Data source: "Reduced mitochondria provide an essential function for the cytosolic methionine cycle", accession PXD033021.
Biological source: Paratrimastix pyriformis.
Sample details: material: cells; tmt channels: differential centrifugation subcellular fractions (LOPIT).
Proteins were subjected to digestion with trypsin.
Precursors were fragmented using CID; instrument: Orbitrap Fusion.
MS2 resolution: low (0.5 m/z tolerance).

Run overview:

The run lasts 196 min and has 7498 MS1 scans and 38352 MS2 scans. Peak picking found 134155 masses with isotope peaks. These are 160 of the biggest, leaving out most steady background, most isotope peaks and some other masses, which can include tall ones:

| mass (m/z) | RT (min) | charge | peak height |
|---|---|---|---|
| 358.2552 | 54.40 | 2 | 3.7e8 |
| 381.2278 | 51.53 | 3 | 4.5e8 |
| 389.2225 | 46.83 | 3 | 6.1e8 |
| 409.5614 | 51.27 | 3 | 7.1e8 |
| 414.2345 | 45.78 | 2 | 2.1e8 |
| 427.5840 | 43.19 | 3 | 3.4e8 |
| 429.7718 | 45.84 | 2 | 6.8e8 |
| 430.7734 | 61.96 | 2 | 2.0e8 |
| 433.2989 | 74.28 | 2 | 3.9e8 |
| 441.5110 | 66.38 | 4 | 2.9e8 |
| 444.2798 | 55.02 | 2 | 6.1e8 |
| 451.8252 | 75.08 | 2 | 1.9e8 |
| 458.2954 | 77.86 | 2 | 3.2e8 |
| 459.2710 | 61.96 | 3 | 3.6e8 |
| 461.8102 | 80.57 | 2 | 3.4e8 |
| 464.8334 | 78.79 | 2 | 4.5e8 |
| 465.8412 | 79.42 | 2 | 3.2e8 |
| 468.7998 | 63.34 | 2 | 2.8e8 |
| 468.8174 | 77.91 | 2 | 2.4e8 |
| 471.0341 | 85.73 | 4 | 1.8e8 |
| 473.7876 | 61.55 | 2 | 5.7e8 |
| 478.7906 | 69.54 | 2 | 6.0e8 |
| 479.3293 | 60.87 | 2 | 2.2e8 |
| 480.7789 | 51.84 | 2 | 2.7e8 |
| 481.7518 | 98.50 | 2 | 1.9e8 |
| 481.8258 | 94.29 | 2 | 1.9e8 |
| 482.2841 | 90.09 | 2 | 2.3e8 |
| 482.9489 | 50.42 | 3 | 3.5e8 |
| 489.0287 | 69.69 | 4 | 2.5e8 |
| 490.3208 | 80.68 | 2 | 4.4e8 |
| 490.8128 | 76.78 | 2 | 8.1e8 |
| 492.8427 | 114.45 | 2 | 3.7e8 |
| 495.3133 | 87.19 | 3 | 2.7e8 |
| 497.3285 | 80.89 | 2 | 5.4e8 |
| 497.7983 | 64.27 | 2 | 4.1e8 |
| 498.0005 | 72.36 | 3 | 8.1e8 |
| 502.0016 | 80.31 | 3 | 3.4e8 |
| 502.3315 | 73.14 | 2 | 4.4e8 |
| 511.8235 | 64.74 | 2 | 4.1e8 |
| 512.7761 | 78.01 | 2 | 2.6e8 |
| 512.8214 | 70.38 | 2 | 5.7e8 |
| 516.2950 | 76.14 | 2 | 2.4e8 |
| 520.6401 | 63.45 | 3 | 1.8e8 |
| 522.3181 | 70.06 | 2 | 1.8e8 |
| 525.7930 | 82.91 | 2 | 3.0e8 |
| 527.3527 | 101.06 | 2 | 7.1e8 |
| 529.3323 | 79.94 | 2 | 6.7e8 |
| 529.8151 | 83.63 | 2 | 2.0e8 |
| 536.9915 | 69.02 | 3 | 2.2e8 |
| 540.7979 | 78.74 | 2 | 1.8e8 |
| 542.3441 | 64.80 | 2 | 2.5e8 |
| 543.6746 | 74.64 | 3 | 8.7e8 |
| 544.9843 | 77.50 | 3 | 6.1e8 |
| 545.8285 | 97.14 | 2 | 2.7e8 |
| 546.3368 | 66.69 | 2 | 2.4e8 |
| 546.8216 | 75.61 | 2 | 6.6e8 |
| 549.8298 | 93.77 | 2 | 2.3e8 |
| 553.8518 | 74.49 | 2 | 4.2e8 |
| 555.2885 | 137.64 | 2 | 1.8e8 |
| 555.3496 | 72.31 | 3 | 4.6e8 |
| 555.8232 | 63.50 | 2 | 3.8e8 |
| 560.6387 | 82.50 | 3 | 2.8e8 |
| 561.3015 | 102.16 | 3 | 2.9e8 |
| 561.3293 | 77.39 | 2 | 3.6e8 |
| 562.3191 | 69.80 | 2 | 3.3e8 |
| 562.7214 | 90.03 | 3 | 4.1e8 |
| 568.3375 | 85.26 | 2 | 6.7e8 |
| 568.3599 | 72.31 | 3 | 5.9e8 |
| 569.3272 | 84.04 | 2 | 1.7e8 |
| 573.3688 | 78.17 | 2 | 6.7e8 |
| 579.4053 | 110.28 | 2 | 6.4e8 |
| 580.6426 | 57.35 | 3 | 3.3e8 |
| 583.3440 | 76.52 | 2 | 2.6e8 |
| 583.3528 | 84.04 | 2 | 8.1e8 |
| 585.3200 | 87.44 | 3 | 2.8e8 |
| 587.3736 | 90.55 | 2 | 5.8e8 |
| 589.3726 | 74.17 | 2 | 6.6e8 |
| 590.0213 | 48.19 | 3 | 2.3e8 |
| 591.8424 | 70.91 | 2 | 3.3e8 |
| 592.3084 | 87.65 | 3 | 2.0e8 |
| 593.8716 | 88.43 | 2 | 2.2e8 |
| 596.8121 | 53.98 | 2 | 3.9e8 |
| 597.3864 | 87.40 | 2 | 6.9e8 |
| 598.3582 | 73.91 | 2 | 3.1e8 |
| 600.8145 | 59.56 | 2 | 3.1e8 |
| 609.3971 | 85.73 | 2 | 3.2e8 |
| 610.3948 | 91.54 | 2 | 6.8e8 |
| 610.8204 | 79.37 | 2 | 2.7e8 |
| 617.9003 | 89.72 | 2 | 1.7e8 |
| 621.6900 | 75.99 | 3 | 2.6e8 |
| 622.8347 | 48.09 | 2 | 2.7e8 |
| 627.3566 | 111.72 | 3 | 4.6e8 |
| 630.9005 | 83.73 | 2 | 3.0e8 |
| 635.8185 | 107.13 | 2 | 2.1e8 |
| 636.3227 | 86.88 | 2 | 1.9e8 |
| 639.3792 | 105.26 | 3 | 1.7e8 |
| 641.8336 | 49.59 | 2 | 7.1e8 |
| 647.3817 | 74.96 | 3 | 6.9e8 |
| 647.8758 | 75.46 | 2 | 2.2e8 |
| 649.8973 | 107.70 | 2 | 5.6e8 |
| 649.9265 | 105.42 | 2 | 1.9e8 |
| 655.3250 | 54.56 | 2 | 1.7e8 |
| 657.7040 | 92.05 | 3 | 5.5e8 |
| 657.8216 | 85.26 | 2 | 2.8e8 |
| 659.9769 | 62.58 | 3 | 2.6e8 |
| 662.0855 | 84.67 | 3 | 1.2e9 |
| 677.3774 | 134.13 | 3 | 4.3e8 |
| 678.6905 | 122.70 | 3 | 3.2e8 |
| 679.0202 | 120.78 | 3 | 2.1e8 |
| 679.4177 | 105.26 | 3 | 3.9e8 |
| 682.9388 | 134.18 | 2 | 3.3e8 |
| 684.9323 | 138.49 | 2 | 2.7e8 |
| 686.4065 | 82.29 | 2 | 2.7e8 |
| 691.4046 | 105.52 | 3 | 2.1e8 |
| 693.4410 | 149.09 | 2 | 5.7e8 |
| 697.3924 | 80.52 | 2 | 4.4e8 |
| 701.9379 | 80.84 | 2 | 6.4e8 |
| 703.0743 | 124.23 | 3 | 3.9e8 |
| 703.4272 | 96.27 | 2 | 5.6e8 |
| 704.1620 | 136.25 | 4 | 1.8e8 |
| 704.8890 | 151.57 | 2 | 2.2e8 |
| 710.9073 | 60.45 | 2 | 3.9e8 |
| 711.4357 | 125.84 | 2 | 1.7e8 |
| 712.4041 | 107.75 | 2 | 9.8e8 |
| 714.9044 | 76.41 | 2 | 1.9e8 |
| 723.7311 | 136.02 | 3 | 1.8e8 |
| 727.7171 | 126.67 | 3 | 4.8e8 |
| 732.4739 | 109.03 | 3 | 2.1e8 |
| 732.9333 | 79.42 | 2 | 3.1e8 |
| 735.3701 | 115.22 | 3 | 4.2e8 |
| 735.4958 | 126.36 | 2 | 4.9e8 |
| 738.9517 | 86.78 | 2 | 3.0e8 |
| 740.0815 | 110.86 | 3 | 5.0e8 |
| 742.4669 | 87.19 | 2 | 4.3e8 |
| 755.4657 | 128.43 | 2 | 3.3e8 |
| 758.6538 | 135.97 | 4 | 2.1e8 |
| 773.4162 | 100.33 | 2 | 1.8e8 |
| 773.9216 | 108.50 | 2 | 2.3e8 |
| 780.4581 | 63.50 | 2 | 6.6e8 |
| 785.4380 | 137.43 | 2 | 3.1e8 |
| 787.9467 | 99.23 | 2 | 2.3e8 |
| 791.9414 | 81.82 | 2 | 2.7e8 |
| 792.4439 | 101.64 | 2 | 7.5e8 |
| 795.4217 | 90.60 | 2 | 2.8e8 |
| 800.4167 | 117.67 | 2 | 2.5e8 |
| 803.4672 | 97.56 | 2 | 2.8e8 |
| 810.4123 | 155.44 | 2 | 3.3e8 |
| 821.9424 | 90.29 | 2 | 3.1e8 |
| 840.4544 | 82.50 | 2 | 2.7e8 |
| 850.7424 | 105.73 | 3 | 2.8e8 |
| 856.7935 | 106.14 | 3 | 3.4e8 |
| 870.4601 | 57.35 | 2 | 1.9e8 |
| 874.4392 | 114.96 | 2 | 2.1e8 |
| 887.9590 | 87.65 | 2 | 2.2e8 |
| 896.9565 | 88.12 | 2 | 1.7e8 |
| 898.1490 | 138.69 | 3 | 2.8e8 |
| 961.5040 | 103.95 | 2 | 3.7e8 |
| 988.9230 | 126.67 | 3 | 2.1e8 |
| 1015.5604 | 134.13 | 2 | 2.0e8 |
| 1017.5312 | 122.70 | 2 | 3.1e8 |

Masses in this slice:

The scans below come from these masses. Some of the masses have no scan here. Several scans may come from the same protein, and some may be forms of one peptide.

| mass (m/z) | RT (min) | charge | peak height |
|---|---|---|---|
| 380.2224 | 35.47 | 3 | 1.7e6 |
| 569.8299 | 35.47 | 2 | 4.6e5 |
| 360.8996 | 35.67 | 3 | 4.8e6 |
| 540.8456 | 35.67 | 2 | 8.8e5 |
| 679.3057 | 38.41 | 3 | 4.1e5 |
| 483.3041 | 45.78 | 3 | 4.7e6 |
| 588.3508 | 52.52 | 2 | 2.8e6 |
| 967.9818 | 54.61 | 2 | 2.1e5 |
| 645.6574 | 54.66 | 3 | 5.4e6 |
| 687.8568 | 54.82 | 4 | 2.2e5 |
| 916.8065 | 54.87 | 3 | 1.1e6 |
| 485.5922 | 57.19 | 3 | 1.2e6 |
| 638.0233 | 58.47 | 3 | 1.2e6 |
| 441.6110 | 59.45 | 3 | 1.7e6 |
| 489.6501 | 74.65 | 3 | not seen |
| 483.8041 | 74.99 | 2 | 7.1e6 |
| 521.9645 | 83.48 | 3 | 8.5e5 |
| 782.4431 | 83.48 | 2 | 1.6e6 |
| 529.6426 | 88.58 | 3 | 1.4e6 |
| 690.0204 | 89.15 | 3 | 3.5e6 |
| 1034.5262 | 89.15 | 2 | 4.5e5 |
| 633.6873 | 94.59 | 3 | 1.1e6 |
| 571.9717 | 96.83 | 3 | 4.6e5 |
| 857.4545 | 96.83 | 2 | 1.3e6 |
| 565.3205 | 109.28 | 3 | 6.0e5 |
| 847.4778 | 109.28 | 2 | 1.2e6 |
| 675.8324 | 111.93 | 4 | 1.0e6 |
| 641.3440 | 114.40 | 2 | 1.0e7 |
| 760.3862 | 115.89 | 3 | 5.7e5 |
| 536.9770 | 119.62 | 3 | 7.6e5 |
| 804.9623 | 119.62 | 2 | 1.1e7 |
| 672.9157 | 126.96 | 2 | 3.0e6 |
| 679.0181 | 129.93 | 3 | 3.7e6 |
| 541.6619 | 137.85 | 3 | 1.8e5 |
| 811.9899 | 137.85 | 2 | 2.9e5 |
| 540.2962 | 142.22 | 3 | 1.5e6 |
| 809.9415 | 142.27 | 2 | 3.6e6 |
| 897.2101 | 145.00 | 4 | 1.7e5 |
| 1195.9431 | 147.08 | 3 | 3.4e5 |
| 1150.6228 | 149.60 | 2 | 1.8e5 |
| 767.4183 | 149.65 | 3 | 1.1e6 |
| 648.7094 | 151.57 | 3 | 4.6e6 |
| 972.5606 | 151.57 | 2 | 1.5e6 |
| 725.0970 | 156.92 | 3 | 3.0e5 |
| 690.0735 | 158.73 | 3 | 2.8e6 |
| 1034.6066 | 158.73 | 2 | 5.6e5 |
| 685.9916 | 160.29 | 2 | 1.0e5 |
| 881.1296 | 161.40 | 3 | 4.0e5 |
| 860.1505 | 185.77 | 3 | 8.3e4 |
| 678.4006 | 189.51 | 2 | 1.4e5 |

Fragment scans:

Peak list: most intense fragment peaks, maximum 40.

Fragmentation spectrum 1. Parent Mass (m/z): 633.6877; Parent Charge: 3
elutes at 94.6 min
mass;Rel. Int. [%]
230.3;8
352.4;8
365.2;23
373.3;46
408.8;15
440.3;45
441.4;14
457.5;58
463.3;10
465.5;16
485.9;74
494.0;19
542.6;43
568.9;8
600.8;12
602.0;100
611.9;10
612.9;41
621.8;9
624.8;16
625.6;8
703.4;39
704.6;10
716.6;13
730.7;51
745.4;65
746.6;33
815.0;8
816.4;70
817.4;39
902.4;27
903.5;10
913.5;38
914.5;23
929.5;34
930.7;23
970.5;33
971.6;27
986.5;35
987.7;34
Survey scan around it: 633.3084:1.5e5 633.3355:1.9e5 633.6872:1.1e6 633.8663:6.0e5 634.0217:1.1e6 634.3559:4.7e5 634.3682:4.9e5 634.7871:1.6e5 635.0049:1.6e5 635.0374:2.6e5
First choice: [+229.1629]-C[+57.0215]LEALLGPAPAHPAPR, 90%
Annotation:
b4^2 352.4
y7^2 373.3
y8^2 408.8
y4 440.3
y4 M+1 441.4
y9^2 457.5
b6^2 465.5
y10^2 485.9
y11^2 or b8^2 542.6
b9-H2O^2 568.9
b4 703.4
b12^2 730.7
y7 745.4
y8 or b5 816.4
y9 913.5
y9 M+1 914.5
b6 929.5
b6 M+1 930.7
y10 970.5
b7 986.5

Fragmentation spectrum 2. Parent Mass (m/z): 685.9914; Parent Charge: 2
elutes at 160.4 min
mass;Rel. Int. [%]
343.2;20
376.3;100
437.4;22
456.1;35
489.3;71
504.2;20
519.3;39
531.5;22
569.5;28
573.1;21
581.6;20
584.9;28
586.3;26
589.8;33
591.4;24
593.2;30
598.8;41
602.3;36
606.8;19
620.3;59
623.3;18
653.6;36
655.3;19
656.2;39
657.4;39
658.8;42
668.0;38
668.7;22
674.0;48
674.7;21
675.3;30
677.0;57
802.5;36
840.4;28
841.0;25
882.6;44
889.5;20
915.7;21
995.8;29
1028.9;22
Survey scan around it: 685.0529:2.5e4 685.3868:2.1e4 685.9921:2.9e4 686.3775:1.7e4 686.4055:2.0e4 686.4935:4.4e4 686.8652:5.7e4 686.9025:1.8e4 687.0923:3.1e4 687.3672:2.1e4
First choice: [+229.1629]-LLISLLIK[+229.1629], 99%
Annotation:
b1 343.2
y1 376.3
b2 456.1
y2 489.3
b3 569.5
y3 602.3
prec-H2O^2 677.0
y5 802.5
b6 882.6
y6 915.7
b7 995.8

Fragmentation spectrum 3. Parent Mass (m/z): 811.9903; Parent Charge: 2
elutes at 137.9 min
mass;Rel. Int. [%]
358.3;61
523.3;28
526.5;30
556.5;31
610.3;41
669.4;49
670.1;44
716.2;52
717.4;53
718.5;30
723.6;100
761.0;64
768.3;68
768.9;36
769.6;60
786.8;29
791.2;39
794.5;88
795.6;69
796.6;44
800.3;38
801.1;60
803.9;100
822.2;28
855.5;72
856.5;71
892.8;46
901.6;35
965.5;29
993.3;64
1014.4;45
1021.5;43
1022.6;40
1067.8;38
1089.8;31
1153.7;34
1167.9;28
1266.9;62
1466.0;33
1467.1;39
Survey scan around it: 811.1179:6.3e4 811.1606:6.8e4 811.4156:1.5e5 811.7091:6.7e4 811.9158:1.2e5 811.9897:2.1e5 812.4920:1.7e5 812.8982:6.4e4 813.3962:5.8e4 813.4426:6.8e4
First choice: [+229.1629]-QLMNIALSFK[+229.1629], 99%
Annotation:
b1 358.3
y2 523.3
y3 610.3
b4 716.2
y4 723.6
y5 794.5
y7 1021.5

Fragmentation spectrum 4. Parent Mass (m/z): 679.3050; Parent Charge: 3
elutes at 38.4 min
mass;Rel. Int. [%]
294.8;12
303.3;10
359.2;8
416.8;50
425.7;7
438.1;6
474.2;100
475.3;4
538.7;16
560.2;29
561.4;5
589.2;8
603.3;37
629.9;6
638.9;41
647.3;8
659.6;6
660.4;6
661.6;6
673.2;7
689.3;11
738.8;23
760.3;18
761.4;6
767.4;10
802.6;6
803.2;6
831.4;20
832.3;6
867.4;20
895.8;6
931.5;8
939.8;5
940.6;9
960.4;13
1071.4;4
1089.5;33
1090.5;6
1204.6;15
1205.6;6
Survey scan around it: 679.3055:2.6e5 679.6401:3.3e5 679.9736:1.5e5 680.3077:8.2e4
First choice: [+229.1629]-SRDEDDEEAAEGAEGAR, 99%
Annotation:
b3^2 294.8
y3 303.3
b4^2 359.2
b6^2 474.2
b7^2 538.7
y6 560.2
b8^2 or y12^2 603.3
b9-H2O^2 629.9
b9^2 638.9
y7 689.3
b11^2 738.8
y8 760.3
y8 M+1 761.4
b12^2 767.4
b13^2 803.2
y9 831.4
b14^2 867.4
b15^2 895.8
b16^2 931.5
y10 960.4
y11-H2O 1071.4
y11 1089.5
y11 M+1 1090.5
y12 1204.6

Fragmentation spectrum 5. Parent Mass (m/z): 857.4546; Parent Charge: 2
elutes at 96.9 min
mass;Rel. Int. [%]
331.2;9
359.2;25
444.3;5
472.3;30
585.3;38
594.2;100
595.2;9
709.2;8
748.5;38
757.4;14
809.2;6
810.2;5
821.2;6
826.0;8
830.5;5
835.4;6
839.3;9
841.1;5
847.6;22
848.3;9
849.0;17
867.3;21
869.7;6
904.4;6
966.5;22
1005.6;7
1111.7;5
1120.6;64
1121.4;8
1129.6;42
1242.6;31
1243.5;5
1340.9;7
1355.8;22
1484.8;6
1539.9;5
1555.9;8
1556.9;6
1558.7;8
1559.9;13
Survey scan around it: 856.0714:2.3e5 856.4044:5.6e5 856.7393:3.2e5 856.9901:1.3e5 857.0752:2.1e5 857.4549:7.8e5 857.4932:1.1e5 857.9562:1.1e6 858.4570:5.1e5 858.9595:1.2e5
First choice: [+229.1629]-EIIYVGTDGYAQR, 99%
Annotation:
a1 331.2
b1 359.2
a2 444.3
b2 472.3
b3 585.3
y5 594.2
y5 M+1 595.2
y6 709.2
b4 748.5
b5-NH3 830.5
b5 847.6
y8 867.3
b6 904.4
y9 966.5
b7 1005.6
b8 1120.6
b8 M+1 1121.4
y10 1129.6
y11 1242.6
y11 M+1 1243.5
b10 1340.9
y12 1355.8
b12 1539.9

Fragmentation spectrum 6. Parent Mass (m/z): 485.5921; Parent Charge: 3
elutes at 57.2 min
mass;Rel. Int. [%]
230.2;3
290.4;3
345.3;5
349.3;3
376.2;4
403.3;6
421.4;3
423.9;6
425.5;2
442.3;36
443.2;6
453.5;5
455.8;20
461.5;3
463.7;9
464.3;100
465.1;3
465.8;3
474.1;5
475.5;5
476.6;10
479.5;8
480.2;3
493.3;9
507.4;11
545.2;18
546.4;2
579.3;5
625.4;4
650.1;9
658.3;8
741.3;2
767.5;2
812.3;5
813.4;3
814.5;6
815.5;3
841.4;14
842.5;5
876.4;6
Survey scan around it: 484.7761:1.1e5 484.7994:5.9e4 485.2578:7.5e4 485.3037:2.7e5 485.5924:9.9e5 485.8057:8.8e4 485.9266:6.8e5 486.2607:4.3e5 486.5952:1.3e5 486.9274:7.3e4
First choice: [+229.1629]-EADIM[+15.9949]AHPLGR, 99%
Annotation:
y5^2 290.4
y3 345.3
b5^2 403.3
y4 442.3
y4 M+1 443.2
y8^2 455.8
prec-H2O^3 479.5
b7^2 507.4
b3 545.2
b3 M+1 546.4
y5 579.3
b4 658.3
b6 876.4

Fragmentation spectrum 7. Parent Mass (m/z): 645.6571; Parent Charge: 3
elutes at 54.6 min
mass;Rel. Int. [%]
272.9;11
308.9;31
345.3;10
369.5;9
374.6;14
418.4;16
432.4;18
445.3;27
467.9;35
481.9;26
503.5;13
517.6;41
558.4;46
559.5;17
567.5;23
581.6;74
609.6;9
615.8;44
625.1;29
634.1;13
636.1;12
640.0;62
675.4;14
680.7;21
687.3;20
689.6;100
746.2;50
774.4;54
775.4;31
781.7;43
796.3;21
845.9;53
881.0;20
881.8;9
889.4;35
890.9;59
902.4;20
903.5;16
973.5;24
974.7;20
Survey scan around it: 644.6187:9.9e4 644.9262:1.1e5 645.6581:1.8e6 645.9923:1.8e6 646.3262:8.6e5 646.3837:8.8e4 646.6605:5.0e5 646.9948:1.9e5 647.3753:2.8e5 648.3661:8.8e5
First choice: [+229.1629]-DRDC[+57.0215]SVAQSELAQAR, 99%
Annotation:
b3^2 308.9
b1 345.3
b5^2 432.4
y4 445.3
b6^2 481.9
b7^2 517.6
y5 558.4
y5 M+1 559.5
b8^2 581.6
b9^2 625.1
prec-H2O^3 640.0
y6 687.3
b10^2 689.6
b11^2 746.2
y7 774.4
y7 M+1 775.4
b12^2 781.7
y14^2 796.3
b13^2 845.9
b14^2 881.0
y8 902.4
y9 973.5

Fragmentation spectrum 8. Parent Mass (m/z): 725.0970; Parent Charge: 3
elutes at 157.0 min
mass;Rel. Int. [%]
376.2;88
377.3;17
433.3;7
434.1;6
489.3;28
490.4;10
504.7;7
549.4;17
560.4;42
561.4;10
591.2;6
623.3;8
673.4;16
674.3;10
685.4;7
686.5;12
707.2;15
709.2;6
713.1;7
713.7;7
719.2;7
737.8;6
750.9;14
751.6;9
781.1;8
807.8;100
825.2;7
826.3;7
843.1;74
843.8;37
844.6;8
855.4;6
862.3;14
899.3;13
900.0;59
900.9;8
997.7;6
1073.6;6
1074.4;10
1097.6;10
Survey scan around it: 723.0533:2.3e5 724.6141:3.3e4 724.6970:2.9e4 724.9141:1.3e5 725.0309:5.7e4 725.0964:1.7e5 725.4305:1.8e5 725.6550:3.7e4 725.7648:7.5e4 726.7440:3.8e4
First choice: [+229.1629]-NNINVAELFQQIAIK[+229.1629], 99%
Annotation:
y1 376.2
y1 M+1 377.3
y2 489.3
y2 M+1 490.4
b8^2 549.4
y3 560.4
y3 M+1 561.4
b9^2 623.3
y4 673.4
b4 685.4
prec-H2O^3 719.2
b11^2 750.9
b12^2 807.8
b13^2 843.1
b6 855.4
b14^2 900.0
b8 1097.6

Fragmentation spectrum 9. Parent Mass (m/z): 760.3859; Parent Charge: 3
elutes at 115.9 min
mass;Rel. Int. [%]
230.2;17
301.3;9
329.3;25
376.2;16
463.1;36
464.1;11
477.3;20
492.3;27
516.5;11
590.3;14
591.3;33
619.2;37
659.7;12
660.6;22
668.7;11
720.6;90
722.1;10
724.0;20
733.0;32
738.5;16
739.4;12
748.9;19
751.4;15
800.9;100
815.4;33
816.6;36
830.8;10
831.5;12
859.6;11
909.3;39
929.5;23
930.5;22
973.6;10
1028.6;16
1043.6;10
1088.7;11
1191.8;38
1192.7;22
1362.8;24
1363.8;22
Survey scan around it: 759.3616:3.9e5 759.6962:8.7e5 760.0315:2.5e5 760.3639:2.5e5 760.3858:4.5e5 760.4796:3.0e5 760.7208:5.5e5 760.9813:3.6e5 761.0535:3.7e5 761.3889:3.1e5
First choice: [+229.1629]-VLMTLDADTM[+15.9949]QPVGVQC[+57.0215]R, 90%
Annotation:
b1 329.3
y3 463.1
y3 M+1 464.1
y5 619.2
b10^2 668.7
b11-H2O^2 724.0
b11^2 733.0
y7 815.4
b13^2 830.8
b14^2 859.6
b15^2 909.3
b7 973.6
b8 1088.7
y10 1191.8
y10 M+1 1192.7

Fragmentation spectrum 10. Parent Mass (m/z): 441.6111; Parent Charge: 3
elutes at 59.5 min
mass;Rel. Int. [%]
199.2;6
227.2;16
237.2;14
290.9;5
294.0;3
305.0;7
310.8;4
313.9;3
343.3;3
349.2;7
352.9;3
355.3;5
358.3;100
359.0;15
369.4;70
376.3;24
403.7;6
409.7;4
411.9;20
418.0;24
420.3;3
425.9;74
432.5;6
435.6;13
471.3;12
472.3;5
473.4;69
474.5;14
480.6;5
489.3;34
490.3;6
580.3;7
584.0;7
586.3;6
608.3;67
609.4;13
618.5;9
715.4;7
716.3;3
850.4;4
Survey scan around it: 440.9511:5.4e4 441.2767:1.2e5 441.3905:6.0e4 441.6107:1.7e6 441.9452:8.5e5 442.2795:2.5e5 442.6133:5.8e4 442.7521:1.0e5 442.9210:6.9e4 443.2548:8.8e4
First choice: [+229.1629]-IHEQLPK[+229.1629], 95%
Annotation:
y2^2 237.2
y3^2 294.0
b1 343.3
b4^2 369.4
y1 376.3
b5^2 425.9
prec-H2O^3 435.6
y2 473.4
y3 586.3
b5 850.4

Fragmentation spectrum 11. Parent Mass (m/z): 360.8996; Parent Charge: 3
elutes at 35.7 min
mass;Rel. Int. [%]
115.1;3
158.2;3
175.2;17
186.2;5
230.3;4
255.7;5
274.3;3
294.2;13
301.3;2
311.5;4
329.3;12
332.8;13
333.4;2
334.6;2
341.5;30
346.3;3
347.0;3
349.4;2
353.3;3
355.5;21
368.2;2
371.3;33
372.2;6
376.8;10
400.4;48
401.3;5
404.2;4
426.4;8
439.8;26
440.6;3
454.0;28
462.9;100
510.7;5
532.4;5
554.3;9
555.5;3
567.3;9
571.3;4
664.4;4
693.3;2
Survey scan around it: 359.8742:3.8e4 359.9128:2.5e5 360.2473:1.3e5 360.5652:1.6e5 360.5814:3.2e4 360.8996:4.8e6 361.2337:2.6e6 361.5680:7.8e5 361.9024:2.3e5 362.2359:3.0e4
First choice: [+229.1629]-VAPGRPVR, 99%
Annotation:
y1-NH3 158.2
y1 175.2
y2 274.3
a1 301.3
b1 329.3
y6^2 341.5
y3-H2O 353.3
y3 371.3
y7^2 376.8
b2 400.4
b2 M+1 401.3
b7^2 454.0
b4 554.3
y5-NH3 567.3

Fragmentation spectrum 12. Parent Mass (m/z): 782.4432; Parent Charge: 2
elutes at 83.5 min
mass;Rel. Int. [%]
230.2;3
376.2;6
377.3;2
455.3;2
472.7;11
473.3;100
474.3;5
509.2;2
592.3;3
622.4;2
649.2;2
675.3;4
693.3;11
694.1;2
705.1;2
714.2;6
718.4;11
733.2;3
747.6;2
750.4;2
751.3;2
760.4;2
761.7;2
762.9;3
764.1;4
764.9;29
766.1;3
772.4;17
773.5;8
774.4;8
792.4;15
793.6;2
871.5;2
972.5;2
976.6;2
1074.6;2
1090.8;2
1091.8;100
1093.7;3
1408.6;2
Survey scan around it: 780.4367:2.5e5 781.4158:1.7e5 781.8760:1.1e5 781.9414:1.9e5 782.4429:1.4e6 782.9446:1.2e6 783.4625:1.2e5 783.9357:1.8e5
First choice: [+229.1629]-FNTTVPSDPK[+229.1629], 99%
Annotation:
y1 376.2
y2-H2O 455.3
y2 473.3
b3 592.3
b4 693.3
y5 772.4
b5 792.4
b5 M+1 793.6
b7 976.6
b8 1091.8

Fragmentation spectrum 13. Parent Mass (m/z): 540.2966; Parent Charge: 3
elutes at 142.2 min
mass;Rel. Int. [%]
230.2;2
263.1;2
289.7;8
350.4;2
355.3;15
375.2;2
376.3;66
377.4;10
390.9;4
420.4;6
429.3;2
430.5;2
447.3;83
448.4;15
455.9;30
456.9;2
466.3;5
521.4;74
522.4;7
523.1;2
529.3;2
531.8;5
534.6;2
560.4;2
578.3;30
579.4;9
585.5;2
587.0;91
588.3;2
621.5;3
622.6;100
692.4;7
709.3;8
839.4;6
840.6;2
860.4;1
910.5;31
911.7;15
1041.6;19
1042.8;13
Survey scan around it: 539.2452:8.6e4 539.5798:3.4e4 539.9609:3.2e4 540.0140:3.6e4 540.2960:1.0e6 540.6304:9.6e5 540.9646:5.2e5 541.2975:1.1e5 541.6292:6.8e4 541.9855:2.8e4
First choice: [+229.1629]-LADYFAMMAK[+229.1629], 99%
Annotation:
y3^2 289.7
y4^2 355.3
y1 376.3
y1 M+1 377.4
y5^2 390.9
b5^2 420.4
y2-H2O 429.3
y2 447.3
y2 M+1 448.4
b6^2 455.9
b7^2 521.4
b3 529.3
y3-H2O 560.4
y3 578.3
y3 M+1 579.4
b8^2 587.0
b9^2 622.6
b4 692.4
y4 709.3
b5 839.4
b5 M+1 840.6
b6 910.5
b6 M+1 911.7
b7 1041.6

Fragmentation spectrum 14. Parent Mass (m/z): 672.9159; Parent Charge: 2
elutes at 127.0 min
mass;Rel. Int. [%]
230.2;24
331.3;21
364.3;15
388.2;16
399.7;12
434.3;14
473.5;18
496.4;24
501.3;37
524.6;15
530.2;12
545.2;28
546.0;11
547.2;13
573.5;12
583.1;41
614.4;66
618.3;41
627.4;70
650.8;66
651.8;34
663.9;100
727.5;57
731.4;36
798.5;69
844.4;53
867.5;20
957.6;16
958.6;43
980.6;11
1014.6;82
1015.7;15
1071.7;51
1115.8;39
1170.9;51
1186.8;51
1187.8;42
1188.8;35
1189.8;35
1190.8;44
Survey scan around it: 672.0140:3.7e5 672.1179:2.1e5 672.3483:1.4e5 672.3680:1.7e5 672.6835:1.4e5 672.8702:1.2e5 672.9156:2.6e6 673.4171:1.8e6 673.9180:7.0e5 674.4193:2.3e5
First choice: [+229.1629]-TGLLLAC[+57.0215]LVR, 99%
Annotation:
b1 331.3
b2 388.2
a3 473.5
b3 501.3
y4-NH3 530.2
y4 547.2
b4 614.4
y5 618.3
prec-H2O^2 663.9
b5 727.5
y6 731.4
b6 798.5
y7 844.4
y8 957.6
b7 958.6
y9 1014.6
y9 M+1 1015.7
b8 1071.7

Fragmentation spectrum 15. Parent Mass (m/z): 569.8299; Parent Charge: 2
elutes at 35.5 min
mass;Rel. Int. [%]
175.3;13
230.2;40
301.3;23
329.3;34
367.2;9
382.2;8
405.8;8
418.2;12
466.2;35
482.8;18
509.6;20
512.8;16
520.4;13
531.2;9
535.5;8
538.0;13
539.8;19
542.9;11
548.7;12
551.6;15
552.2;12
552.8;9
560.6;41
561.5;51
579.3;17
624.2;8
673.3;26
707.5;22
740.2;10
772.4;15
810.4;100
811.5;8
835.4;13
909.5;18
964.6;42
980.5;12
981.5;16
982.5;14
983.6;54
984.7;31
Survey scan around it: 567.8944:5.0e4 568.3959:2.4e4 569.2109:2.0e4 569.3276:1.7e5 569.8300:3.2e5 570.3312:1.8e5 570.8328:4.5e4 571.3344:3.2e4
First choice: [+229.1629]-VHIQQER, 99%
Annotation:
y1 175.3
a1 301.3
b1 329.3
y6^2 405.8
b2 466.2
b6^2 482.8
a3 551.6
b3 579.3
y5 673.3
b4 707.5
y6 810.4
y6 M+1 811.5
b5 835.4
b6 964.6

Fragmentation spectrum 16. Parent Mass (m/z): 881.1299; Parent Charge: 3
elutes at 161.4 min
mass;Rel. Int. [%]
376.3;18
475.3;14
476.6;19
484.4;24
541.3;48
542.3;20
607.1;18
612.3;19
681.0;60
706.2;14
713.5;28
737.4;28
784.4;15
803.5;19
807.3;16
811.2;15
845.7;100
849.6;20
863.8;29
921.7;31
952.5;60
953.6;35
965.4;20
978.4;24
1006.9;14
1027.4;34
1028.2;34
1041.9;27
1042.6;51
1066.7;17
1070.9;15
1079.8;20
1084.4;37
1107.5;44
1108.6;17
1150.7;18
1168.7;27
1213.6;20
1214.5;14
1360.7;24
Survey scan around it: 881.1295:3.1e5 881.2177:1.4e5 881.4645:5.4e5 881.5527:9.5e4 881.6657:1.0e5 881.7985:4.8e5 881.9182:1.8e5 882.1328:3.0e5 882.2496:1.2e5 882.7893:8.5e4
First choice: [+229.1629]-IDFTSSADFFIDTPAATAGPVIR, 99%
Annotation:
y4 484.4
y5 541.3
y5 M+1 542.3
b10^2 681.0
y7 713.5
b11^2 737.4
y8 784.4
b13^2 845.7
y10 952.5
y10 M+1 953.6
b16^2 965.4
b8 1066.7
b19^2 1079.8
y12 or b21-H2O^2 1168.7
b9 1213.6
b9 M+1 1214.5
b10 1360.7

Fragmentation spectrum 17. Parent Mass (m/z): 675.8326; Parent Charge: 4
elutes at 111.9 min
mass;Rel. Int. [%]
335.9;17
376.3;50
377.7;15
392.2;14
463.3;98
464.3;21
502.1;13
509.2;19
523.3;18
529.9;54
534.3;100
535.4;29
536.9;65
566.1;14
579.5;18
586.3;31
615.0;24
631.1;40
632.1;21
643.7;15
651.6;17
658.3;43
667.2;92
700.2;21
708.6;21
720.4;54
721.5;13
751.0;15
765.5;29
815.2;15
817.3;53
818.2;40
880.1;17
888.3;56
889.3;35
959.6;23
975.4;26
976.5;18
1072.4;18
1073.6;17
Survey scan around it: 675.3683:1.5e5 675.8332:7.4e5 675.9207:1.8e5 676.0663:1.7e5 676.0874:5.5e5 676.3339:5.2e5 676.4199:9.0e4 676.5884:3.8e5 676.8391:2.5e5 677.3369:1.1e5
First choice: [+229.1629]-GHVFLC[+57.0215]DLIDTQPQC[+57.0215]EFHVR, 90%
Annotation:
b4^2 335.9
b5^2 392.2
b3 523.3
b7^2 529.9
y8^2 536.9
b8^2 586.3
y10^2 651.6
y11^2 708.6
b11^2 751.0
y12^2 or b5-H2O 765.5
b12^2 815.2
y15^2 959.6
y7 975.4
y7 M+1 976.5
y8 1072.4

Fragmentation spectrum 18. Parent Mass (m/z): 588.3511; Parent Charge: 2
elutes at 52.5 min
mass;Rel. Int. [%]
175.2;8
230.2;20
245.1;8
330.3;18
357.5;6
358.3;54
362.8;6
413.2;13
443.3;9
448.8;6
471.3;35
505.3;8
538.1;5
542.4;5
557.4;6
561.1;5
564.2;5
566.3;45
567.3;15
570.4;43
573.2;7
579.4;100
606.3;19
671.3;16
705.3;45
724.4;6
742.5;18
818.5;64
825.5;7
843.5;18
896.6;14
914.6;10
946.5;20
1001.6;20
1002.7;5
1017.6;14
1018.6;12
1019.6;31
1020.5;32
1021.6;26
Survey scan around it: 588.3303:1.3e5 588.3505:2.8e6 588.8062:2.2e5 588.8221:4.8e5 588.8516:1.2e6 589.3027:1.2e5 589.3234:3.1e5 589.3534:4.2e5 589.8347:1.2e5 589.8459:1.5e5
First choice: [+229.1629]-QIVTATASR, 99%
Annotation:
y1 175.2
y2-NH3 245.1
a1 330.3
b1 358.3
a2 443.3
b2 471.3
y5 505.3
a3 542.4
b3 570.4
prec-H2O^2 579.4
y6 606.3
b4 671.3
y7 705.3
b5-H2O 724.4
b5 742.5
y8 818.5
b6-H2O 825.5
b6 843.5
b7-H2O 896.6
b7 914.6
b8 1001.6
b8 M+1 1002.7

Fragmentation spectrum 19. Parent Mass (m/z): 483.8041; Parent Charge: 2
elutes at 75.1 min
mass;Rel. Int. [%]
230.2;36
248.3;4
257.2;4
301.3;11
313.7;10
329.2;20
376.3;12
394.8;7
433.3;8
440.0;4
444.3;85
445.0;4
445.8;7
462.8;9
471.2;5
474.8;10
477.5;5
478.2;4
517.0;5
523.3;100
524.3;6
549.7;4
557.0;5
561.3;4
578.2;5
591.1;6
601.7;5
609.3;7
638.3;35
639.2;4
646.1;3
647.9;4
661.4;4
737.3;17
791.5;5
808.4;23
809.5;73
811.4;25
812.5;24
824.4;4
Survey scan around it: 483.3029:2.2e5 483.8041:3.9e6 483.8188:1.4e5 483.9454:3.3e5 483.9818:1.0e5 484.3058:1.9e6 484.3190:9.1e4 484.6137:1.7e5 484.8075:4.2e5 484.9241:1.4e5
First choice: unassigned

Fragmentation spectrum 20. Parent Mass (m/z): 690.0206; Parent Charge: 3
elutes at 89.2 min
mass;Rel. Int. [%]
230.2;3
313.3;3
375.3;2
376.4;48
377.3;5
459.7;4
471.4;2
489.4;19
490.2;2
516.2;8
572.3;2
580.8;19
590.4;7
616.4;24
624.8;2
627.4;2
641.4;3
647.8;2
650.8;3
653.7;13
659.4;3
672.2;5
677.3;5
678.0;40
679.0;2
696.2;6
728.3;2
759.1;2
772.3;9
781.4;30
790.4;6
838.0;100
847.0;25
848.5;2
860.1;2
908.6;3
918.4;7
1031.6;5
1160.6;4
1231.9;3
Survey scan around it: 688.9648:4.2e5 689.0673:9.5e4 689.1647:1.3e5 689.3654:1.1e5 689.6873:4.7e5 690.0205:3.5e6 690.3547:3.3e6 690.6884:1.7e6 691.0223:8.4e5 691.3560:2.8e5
First choice: [+229.1629]-QEC[+57.0215]EAALEAC[+57.0215]STLK[+229.1629], 99%
Annotation:
y1 376.4
y1 M+1 377.3
y2-H2O 471.4
y2 489.4
y2 M+1 490.2
b7^2 516.2
b8^2 580.8
y3 590.4
b9^2 616.4
y4-H2O 659.4
y4 677.3
b10^2 696.2
b12-H2O^2 781.4
b12^2 790.4
b13-H2O^2 838.0
b13^2 or y13-H2O^2 847.0
y6 908.6
b6 918.4
b7 1031.6
b8 1160.6

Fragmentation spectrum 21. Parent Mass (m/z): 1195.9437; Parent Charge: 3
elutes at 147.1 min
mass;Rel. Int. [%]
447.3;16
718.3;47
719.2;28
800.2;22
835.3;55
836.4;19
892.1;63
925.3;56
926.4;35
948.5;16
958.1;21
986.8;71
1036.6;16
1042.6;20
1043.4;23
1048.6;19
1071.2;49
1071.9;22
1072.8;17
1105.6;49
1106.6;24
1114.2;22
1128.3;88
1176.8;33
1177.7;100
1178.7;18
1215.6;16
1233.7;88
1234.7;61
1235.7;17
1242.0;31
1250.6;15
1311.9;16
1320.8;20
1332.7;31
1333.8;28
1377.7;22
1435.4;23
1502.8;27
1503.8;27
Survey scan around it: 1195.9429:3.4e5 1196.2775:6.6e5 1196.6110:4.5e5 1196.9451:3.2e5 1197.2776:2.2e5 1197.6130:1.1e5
First choice: [+229.1629]-LSHDQDPEVC[+57.0215]MGALMGLGLVGAGTNN[+0.9840]GTIAK[+229.1629], 80%; or [+229.1629]-LSHDQDPEVC[+57.0215]MGALMGLGLVGAGTN[+0.9840]NGTIAK[+229.1629], 10%
The peaks do not settle the modification site.
Annotation (top candidate):
y2 447.3
y5 718.3
y5 M+1 719.2
b13^2 835.3
b14^2 892.1
b6 925.3
b6 M+1 926.4
b15-H2O^2 948.5
b17^2 1042.6
y8 1048.6
b18^2 1071.2
y9 1105.6
y9 M+1 1106.6
y10 or b20^2 1176.8
y11-H2O 1215.6
y11 1233.7
y11 M+1 1234.7
b9 1250.6
y12 1332.7
y12 M+1 1333.8
y14 1502.8
y14 M+1 1503.8

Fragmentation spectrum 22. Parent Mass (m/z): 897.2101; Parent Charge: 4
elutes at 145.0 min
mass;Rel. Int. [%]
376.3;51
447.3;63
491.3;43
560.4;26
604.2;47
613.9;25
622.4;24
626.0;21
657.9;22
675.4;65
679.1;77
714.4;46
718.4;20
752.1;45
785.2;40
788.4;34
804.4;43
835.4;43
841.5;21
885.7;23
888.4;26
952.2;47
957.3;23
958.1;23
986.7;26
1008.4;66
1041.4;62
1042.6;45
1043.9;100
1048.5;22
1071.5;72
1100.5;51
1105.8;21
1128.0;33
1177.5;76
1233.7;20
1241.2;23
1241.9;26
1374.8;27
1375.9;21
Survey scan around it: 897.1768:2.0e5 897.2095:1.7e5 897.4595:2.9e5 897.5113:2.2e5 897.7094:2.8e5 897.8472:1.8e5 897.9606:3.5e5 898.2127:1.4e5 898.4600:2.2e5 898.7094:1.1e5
First choice: [+229.1629]-LSHDQDPEVC[+57.0215]MGALMGLGLVGAGTNN[+0.9840]GTIAK[+229.1629], 70%; or [+229.1629]-LSHDQDPEVC[+57.0215]MGALMGLGLVGAGTN[+0.9840]NGTIAK[+229.1629], 15%
The peaks do not settle the modification site.
Annotation (top candidate):
y1 376.3
y2 447.3
y3 560.4
b9^2 626.0
y5 718.4
y14^2 752.1
b13^2 835.4
b15^2 957.3
y8 1048.5
b18^2 1071.5
y9 1105.8
b19^2 1128.0
b20^2 1177.5
y11 1233.7
b22^2 1241.2

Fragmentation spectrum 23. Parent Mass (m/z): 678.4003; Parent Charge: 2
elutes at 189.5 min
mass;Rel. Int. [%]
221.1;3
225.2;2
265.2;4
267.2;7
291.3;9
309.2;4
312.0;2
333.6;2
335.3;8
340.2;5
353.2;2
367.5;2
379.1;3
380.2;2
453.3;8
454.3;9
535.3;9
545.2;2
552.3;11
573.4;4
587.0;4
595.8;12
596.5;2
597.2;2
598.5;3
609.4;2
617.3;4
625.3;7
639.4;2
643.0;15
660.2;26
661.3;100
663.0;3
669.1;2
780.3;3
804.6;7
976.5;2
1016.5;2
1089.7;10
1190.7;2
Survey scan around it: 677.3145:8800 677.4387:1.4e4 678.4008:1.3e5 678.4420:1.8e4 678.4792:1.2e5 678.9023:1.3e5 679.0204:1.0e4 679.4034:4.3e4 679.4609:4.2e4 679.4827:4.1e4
First choice: unidentified

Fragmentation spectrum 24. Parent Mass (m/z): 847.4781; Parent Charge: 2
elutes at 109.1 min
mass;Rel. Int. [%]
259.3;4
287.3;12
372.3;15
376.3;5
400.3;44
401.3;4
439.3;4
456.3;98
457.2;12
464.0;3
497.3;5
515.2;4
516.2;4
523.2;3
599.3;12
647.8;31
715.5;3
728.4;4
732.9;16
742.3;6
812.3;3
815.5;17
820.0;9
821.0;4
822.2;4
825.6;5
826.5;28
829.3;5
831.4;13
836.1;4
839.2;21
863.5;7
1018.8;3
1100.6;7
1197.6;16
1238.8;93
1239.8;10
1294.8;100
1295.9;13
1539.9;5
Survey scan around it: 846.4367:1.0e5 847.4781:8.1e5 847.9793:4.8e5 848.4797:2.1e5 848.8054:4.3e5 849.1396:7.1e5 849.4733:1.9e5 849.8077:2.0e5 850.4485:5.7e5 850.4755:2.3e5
First choice: [+229.1629]-GLPPPTAPYDPLAR, 90%
Annotation:
a1 259.3
b1 287.3
a2 372.3
b2 400.3
b2 M+1 401.3
y4-NH3 439.3
y4 456.3
y4 M+1 457.2
b3 497.3
y11^2 599.3
y12^2 647.8
y7 831.4
prec-NH3^2 839.2
b7 863.5
y10 1100.6
y11 1197.6
b10 1238.8
b10 M+1 1239.8
y12 1294.8
y12 M+1 1295.9

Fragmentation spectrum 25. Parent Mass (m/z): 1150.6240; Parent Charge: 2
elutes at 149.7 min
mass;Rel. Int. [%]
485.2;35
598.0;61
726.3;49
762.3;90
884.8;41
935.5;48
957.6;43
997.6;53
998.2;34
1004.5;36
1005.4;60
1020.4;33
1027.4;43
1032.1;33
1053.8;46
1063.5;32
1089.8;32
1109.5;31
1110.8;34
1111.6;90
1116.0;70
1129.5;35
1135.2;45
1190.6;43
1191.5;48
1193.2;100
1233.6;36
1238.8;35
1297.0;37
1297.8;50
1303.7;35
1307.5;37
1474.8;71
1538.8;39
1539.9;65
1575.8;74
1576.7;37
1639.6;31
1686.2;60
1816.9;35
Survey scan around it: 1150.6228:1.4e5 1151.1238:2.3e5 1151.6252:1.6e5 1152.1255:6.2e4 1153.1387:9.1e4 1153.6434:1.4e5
First choice: [+229.1629]-AALLQTGLLGELEPEMTER, 90%
Annotation:
b3 485.2
b5 726.3
y6 762.3
b8 997.6
y8 1004.5
b9 1110.8
y10 1190.6
y11 1303.7
b13 1538.8

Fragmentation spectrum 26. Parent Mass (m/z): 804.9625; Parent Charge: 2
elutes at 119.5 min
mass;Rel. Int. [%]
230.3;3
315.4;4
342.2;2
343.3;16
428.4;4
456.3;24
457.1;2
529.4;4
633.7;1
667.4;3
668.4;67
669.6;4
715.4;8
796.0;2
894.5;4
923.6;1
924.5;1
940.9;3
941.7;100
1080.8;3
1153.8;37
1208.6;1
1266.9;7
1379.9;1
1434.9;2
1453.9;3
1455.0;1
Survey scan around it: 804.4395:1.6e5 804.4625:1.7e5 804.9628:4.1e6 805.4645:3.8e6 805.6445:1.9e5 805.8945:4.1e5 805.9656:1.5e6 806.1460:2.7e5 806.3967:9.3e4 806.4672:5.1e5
First choice: [+229.1629]-LIPDPEGEQLLR, 99%
Annotation:
a1 315.4
b1 343.3
a2 428.4
b2 456.3
y4 529.4
b4 668.4
y6 715.4
prec-H2O^2 796.0
b6 894.5
y8-NH3 924.5
y8 941.7
b8 1080.8
y10 1153.8
b9 1208.6
b11 1434.9

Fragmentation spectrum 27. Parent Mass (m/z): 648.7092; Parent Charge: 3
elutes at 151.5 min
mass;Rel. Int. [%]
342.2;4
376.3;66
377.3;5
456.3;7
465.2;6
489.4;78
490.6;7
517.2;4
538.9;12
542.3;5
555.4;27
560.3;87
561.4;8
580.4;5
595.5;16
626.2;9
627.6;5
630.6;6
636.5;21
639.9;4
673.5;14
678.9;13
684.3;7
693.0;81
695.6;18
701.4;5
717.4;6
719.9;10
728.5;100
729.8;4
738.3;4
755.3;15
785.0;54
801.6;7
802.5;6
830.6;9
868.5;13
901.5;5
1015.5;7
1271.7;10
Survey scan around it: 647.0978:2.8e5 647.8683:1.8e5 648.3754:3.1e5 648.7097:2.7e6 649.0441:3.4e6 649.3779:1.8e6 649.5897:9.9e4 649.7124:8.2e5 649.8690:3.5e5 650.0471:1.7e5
Against scan 8, this peptide measures about 229.16 Da lighter. Recurring here: scan 8's y1, y2, y3 and y4. Moved by the same mass, divided by the ion's charge: scan 8's b4 to 456.3, b6 to 626.2, b8 to 868.5, b11^2 to 636.5, b12^2 to 693.0.
First choice: NNINVAELFQQIAIK[+229.1629], 99%
Annotation:
b3 342.2
y1 376.3
y1 M+1 377.3
b4 456.3
y2 489.4
y7^2 538.9
y3-H2O 542.3
b5 555.4
y3 560.3
y3 M+1 561.4
y8^2 595.5
b6 626.2
b11-H2O^2 627.6
b11^2 636.5
y4 673.5
b12^2 693.0
y10^2 695.6
b13-H2O^2 or b13-NH3^2 719.9
b13^2 728.5
b7-NH3 738.3
b7 755.3
b14^2 785.0
y5 801.6
b8 868.5
b9 1015.5
b11 1271.7

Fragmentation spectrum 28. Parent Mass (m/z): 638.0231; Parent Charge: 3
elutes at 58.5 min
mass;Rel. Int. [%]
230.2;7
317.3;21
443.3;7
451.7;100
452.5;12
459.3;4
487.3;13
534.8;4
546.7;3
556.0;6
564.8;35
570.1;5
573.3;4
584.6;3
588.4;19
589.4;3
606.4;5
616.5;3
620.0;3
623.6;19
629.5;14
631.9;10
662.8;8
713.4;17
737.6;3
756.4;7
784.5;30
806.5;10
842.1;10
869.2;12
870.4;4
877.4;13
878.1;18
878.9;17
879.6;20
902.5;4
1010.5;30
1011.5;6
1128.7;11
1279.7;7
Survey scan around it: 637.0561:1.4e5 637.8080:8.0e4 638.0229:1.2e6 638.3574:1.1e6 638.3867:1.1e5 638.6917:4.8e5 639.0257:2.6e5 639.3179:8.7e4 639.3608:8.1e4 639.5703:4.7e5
First choice: [+229.1629]-AGETPVPEGPDTK[+229.1629]R, 99%
Annotation:
y3^2 317.3
y6^2 451.7
a3 459.3
b3 487.3
y8-H2O^2 556.0
y8^2 564.8
b4 588.4
b4 M+1 589.4
y3-NH3 616.5
y10^2 662.8
y11^2 713.4
b6 784.5
y13^2 806.5
y6 902.5
b8 1010.5
b8 M+1 1011.5
y8 1128.7
b11 1279.7

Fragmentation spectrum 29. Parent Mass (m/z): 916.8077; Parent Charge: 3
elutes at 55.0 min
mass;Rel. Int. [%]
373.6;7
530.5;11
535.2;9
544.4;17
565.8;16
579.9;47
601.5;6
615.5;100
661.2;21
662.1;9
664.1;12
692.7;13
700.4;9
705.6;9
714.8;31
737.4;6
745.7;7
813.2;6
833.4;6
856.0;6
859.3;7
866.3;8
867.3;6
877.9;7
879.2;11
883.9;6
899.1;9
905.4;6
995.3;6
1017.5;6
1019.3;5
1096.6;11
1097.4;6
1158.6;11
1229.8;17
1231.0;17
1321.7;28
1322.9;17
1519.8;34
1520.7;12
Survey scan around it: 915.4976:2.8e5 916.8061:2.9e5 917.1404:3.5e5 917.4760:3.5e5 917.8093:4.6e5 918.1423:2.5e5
First choice: [+229.1629]-ASK[+229.1629]PSSAAAPTPQTEETTESSGR, 99%
Annotation:
b3^2 373.6
y5 535.2
b7^2 544.4
b8^2 579.9
b9^2 615.5
y12^2 661.2
b10^2 664.1
b11-H2O^2 705.6
b11^2 714.8
y7 737.4
b3 745.7
y8 866.3
b14^2 877.9
y9 995.3
y10 1096.6
y10 M+1 1097.4
b8 1158.6
b9 1229.8
b9 M+1 1231.0
y12 1321.7
y12 M+1 1322.9
y14 1519.8
y14 M+1 1520.7

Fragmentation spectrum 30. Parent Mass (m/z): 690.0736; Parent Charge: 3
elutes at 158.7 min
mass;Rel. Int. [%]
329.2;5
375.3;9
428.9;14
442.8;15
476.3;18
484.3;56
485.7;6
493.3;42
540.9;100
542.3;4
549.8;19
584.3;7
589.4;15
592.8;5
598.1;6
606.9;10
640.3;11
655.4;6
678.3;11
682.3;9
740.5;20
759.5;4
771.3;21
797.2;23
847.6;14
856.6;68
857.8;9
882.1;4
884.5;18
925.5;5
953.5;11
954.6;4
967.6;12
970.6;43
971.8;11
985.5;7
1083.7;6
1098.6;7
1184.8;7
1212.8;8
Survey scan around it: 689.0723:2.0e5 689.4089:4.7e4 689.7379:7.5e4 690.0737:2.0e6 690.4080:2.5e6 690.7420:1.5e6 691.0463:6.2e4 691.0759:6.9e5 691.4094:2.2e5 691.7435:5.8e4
First choice: [+229.1629]-IPAEMITLNPAVLTSLR, 99%
Annotation:
y3 375.3
y8^2 428.9
b6^2 442.8
y4 476.3
y9^2 485.7
b3-H2O or b7^2 493.3
b8-H2O^2 540.9
y10^2 542.3
b8^2 549.8
y5 589.4
y11^2 592.8
b9-H2O^2 598.1
b9^2 606.9
b4 640.3
b10^2 655.4
b12^2 740.5
y7 759.5
b5 771.3
b13^2 797.2
b14^2 847.6
y8 856.6
y8 M+1 857.8
b15-H2O^2 882.1
b6 884.5
b7-H2O 967.6
y9 970.6
b7 985.5
y10 1083.7
b8 1098.6
y11 1184.8
b9 1212.8

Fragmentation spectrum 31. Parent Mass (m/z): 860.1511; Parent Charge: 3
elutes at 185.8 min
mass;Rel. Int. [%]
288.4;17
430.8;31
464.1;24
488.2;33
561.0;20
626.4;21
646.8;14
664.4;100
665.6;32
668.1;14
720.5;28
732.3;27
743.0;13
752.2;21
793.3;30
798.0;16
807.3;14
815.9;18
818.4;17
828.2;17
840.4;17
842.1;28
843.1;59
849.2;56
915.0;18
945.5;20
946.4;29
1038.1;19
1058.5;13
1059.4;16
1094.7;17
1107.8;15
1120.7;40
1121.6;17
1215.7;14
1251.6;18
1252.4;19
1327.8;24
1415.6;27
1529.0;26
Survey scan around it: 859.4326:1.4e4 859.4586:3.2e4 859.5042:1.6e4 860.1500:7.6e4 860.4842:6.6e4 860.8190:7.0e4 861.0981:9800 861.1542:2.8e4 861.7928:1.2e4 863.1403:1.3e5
First choice: no confident match

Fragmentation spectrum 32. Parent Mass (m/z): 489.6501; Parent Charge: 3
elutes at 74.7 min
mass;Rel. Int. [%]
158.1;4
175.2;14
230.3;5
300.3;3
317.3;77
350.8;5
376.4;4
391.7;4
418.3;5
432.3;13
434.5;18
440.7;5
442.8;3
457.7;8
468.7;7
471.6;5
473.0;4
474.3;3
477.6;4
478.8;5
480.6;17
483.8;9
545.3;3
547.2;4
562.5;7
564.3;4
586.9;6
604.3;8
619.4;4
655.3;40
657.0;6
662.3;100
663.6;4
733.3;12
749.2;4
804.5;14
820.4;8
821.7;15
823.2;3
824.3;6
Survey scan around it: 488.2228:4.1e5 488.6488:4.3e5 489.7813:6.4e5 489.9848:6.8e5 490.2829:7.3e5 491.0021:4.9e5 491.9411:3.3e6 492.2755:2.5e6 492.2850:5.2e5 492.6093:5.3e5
First choice: no peptide assigned

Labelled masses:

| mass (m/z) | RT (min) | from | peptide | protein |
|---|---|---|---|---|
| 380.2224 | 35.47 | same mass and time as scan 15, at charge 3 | [+229.1629]-VHIQQER | Transcription factor Dp-1 (A0ABQ8ULR6) |
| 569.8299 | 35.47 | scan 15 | [+229.1629]-VHIQQER | Transcription factor Dp-1 (A0ABQ8ULR6) |
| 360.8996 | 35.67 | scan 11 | [+229.1629]-VAPGRPVR | CLASP N-terminal domain-containing protein (A0ABQ8UV36) |
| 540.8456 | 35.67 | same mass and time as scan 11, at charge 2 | [+229.1629]-VAPGRPVR | CLASP N-terminal domain-containing protein (A0ABQ8UV36) |
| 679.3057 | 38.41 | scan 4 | [+229.1629]-SRDEDDEEAAEGAEGAR | CLASP N-terminal domain-containing protein (A0ABQ8UV36) |
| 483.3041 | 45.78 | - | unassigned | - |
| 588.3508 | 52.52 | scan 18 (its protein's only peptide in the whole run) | [+229.1629]-QIVTATASR | Gramicidin biosynthesis protein (A0ABQ8UL74) (rests on one peptide) |
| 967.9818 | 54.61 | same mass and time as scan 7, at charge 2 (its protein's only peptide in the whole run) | [+229.1629]-DRDC[+57.0215]SVAQSELAQAR | E3 ubiquitin-protein ligase HECTD1 (A0ABQ8UEP8) (rests on one peptide) |
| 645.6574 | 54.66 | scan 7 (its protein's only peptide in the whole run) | [+229.1629]-DRDC[+57.0215]SVAQSELAQAR | E3 ubiquitin-protein ligase HECTD1 (A0ABQ8UEP8) (rests on one peptide) |
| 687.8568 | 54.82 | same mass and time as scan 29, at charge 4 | [+229.1629]-ASK[+229.1629]PSSAAAPTPQTEETTESSGR | Signal recognition particle subunit SRP19 (A0ABQ8UUX8) |
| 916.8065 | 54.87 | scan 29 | [+229.1629]-ASK[+229.1629]PSSAAAPTPQTEETTESSGR | Signal recognition particle subunit SRP19 (A0ABQ8UUX8) |
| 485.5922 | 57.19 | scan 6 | [+229.1629]-EADIM[+15.9949]AHPLGR | 26S proteasome non-ATPase regulatory subunit 2 (A0ABQ8UAF9) |
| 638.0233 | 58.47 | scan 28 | [+229.1629]-AGETPVPEGPDTK[+229.1629]R | Signal recognition particle subunit SRP19 (A0ABQ8UUX8) |
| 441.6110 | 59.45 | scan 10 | [+229.1629]-IHEQLPK[+229.1629] | CLASP N-terminal domain-containing protein (A0ABQ8UV36) |
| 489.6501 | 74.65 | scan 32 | unassigned | - |
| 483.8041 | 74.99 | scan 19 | unassigned | - |
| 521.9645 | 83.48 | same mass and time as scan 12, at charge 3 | [+229.1629]-FNTTVPSDPK[+229.1629] | High affinity cAMP-specific 3 (A0ABQ8UVD9) |
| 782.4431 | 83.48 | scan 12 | [+229.1629]-FNTTVPSDPK[+229.1629] | High affinity cAMP-specific 3 (A0ABQ8UVD9) |
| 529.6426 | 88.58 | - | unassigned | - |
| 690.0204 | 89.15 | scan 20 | [+229.1629]-QEC[+57.0215]EAALEAC[+57.0215]STLK[+229.1629] | 26S proteasome non-ATPase regulatory subunit 2 (A0ABQ8UAF9) |
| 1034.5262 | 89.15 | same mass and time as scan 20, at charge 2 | [+229.1629]-QEC[+57.0215]EAALEAC[+57.0215]STLK[+229.1629] | 26S proteasome non-ATPase regulatory subunit 2 (A0ABQ8UAF9) |
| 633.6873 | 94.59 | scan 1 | [+229.1629]-C[+57.0215]LEALLGPAPAHPAPR | CLASP N-terminal domain-containing protein (A0ABQ8UV36) |
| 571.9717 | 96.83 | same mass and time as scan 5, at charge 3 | [+229.1629]-EIIYVGTDGYAQR | Transcription factor Dp-1 (A0ABQ8ULR6) |
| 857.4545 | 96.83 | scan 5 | [+229.1629]-EIIYVGTDGYAQR | Transcription factor Dp-1 (A0ABQ8ULR6) |
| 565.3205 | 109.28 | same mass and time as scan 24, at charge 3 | [+229.1629]-GLPPPTAPYDPLAR | U3 small nucleolar RNA-associated protein 7 (A0ABQ8USG7) |
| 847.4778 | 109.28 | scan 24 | [+229.1629]-GLPPPTAPYDPLAR | U3 small nucleolar RNA-associated protein 7 (A0ABQ8USG7) |
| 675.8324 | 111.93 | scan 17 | [+229.1629]-GHVFLC[+57.0215]DLIDTQPQC[+57.0215]EFHVR | U3 small nucleolar RNA-associated protein 7 (A0ABQ8USG7) |
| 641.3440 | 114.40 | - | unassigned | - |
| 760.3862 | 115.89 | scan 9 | [+229.1629]-VLMTLDADTM[+15.9949]QPVGVQC[+57.0215]R | 26S proteasome non-ATPase regulatory subunit 2 (A0ABQ8UAF9) |
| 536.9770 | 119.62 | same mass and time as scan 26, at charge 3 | [+229.1629]-LIPDPEGEQLLR | 26S proteasome non-ATPase regulatory subunit 2 (A0ABQ8UAF9) |
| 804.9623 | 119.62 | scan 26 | [+229.1629]-LIPDPEGEQLLR | 26S proteasome non-ATPase regulatory subunit 2 (A0ABQ8UAF9) |
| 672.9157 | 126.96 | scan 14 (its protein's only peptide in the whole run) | [+229.1629]-TGLLLAC[+57.0215]LVR | Tyrosine specific protein phosphatases domain-containing protein (A0ABQ8UP00) (rests on one peptide) |
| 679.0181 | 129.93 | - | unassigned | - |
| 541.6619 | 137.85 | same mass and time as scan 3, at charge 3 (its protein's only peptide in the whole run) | [+229.1629]-QLMNIALSFK[+229.1629] | Syntaxin of plants SYP7 (A0ABQ8UWP0) (rests on one peptide) |
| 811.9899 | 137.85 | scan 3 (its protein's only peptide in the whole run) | [+229.1629]-QLMNIALSFK[+229.1629] | Syntaxin of plants SYP7 (A0ABQ8UWP0) (rests on one peptide) |
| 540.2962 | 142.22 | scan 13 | [+229.1629]-LADYFAMMAK[+229.1629] | 26S proteasome non-ATPase regulatory subunit 2 (A0ABQ8UAF9) |
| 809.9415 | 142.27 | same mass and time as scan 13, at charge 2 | [+229.1629]-LADYFAMMAK[+229.1629] | 26S proteasome non-ATPase regulatory subunit 2 (A0ABQ8UAF9) |
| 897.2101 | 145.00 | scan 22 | [+229.1629]-LSHDQDPEVC[+57.0215]MGALMGLGLVGAGTNN[+0.9840]GTIAK[+229.1629] (uncertain) | 26S proteasome non-ATPase regulatory subunit 2 (A0ABQ8UAF9), if the peptide is right |
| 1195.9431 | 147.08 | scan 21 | [+229.1629]-LSHDQDPEVC[+57.0215]MGALMGLGLVGAGTNN[+0.9840]GTIAK[+229.1629] (site uncertain) | 26S proteasome non-ATPase regulatory subunit 2 (A0ABQ8UAF9) |
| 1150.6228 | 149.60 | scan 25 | [+229.1629]-AALLQTGLLGELEPEMTER | High affinity cAMP-specific 3 (A0ABQ8UVD9) |
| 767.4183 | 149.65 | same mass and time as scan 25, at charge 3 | [+229.1629]-AALLQTGLLGELEPEMTER | High affinity cAMP-specific 3 (A0ABQ8UVD9) |
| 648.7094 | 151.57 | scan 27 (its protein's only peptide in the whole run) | NNINVAELFQQIAIK[+229.1629] | Ras-related protein Rab-5C (A0ABQ8UWB4) (rests on one peptide) |
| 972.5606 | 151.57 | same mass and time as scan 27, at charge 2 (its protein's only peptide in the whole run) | NNINVAELFQQIAIK[+229.1629] | Ras-related protein Rab-5C (A0ABQ8UWB4) (rests on one peptide) |
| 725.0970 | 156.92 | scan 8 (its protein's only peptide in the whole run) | [+229.1629]-NNINVAELFQQIAIK[+229.1629] | Ras-related protein Rab-5C (A0ABQ8UWB4) (rests on one peptide) |
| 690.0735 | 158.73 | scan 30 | [+229.1629]-IPAEMITLNPAVLTSLR | U3 small nucleolar RNA-associated protein 7 (A0ABQ8USG7) |
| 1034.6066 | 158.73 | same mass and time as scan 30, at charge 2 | [+229.1629]-IPAEMITLNPAVLTSLR | U3 small nucleolar RNA-associated protein 7 (A0ABQ8USG7) |
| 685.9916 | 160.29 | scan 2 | [+229.1629]-LLISLLIK[+229.1629] | High affinity cAMP-specific 3 (A0ABQ8UVD9) |
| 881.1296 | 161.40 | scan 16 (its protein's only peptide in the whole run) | [+229.1629]-IDFTSSADFFIDTPAATAGPVIR | LBP / BPI / CETP family (A0ABQ8U412) (rests on one peptide) |
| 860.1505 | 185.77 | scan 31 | unassigned | - |
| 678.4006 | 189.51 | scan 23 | unassigned | - |

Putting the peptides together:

- Scans 1, 4, 10 and 11: 4 peptides of CLASP N-terminal domain-containing protein (PAPYR_1986, A0ABQ8UV36). These scans cover residues 29-35, 238-253, 375-382 and 388-404 of its 525 residues.
- Scans 2, 12 and 25: 3 peptides of High affinity cAMP-specific 3 (PAPYR_314, A0ABQ8UVD9). These scans cover residues 563-572, 719-737 and 782-789 of its 1005 residues.
- Scans 5 and 15: 2 peptides of Transcription factor Dp-1 (PAPYR_3853, A0ABQ8ULR6). These scans cover residues 203-222 of its 327 residues.
- Scans 6, 9, 13, 20, 21 and 26: 6 peptides of 26S proteasome non-ATPase regulatory subunit 2 (PAPYR_8540, A0ABQ8UAF9). These scans cover residues 36-47, 116-125, 338-348, 362-375, 475-505 and 591-608 of its 916 residues. Scan 22 may belong here too.
- Scans 17, 24 and 30: 3 peptides of U3 small nucleolar RNA-associated protein 7 (PAPYR_2319, A0ABQ8USG7). These scans cover residues 134-153, 438-454 and 642-655 of its 662 residues.
- Scans 28 and 29: 2 peptides of Signal recognition particle subunit SRP19 (PAPYR_124, A0ABQ8UUX8). These scans cover residues 7-20 and 123-145 of its 150 residues.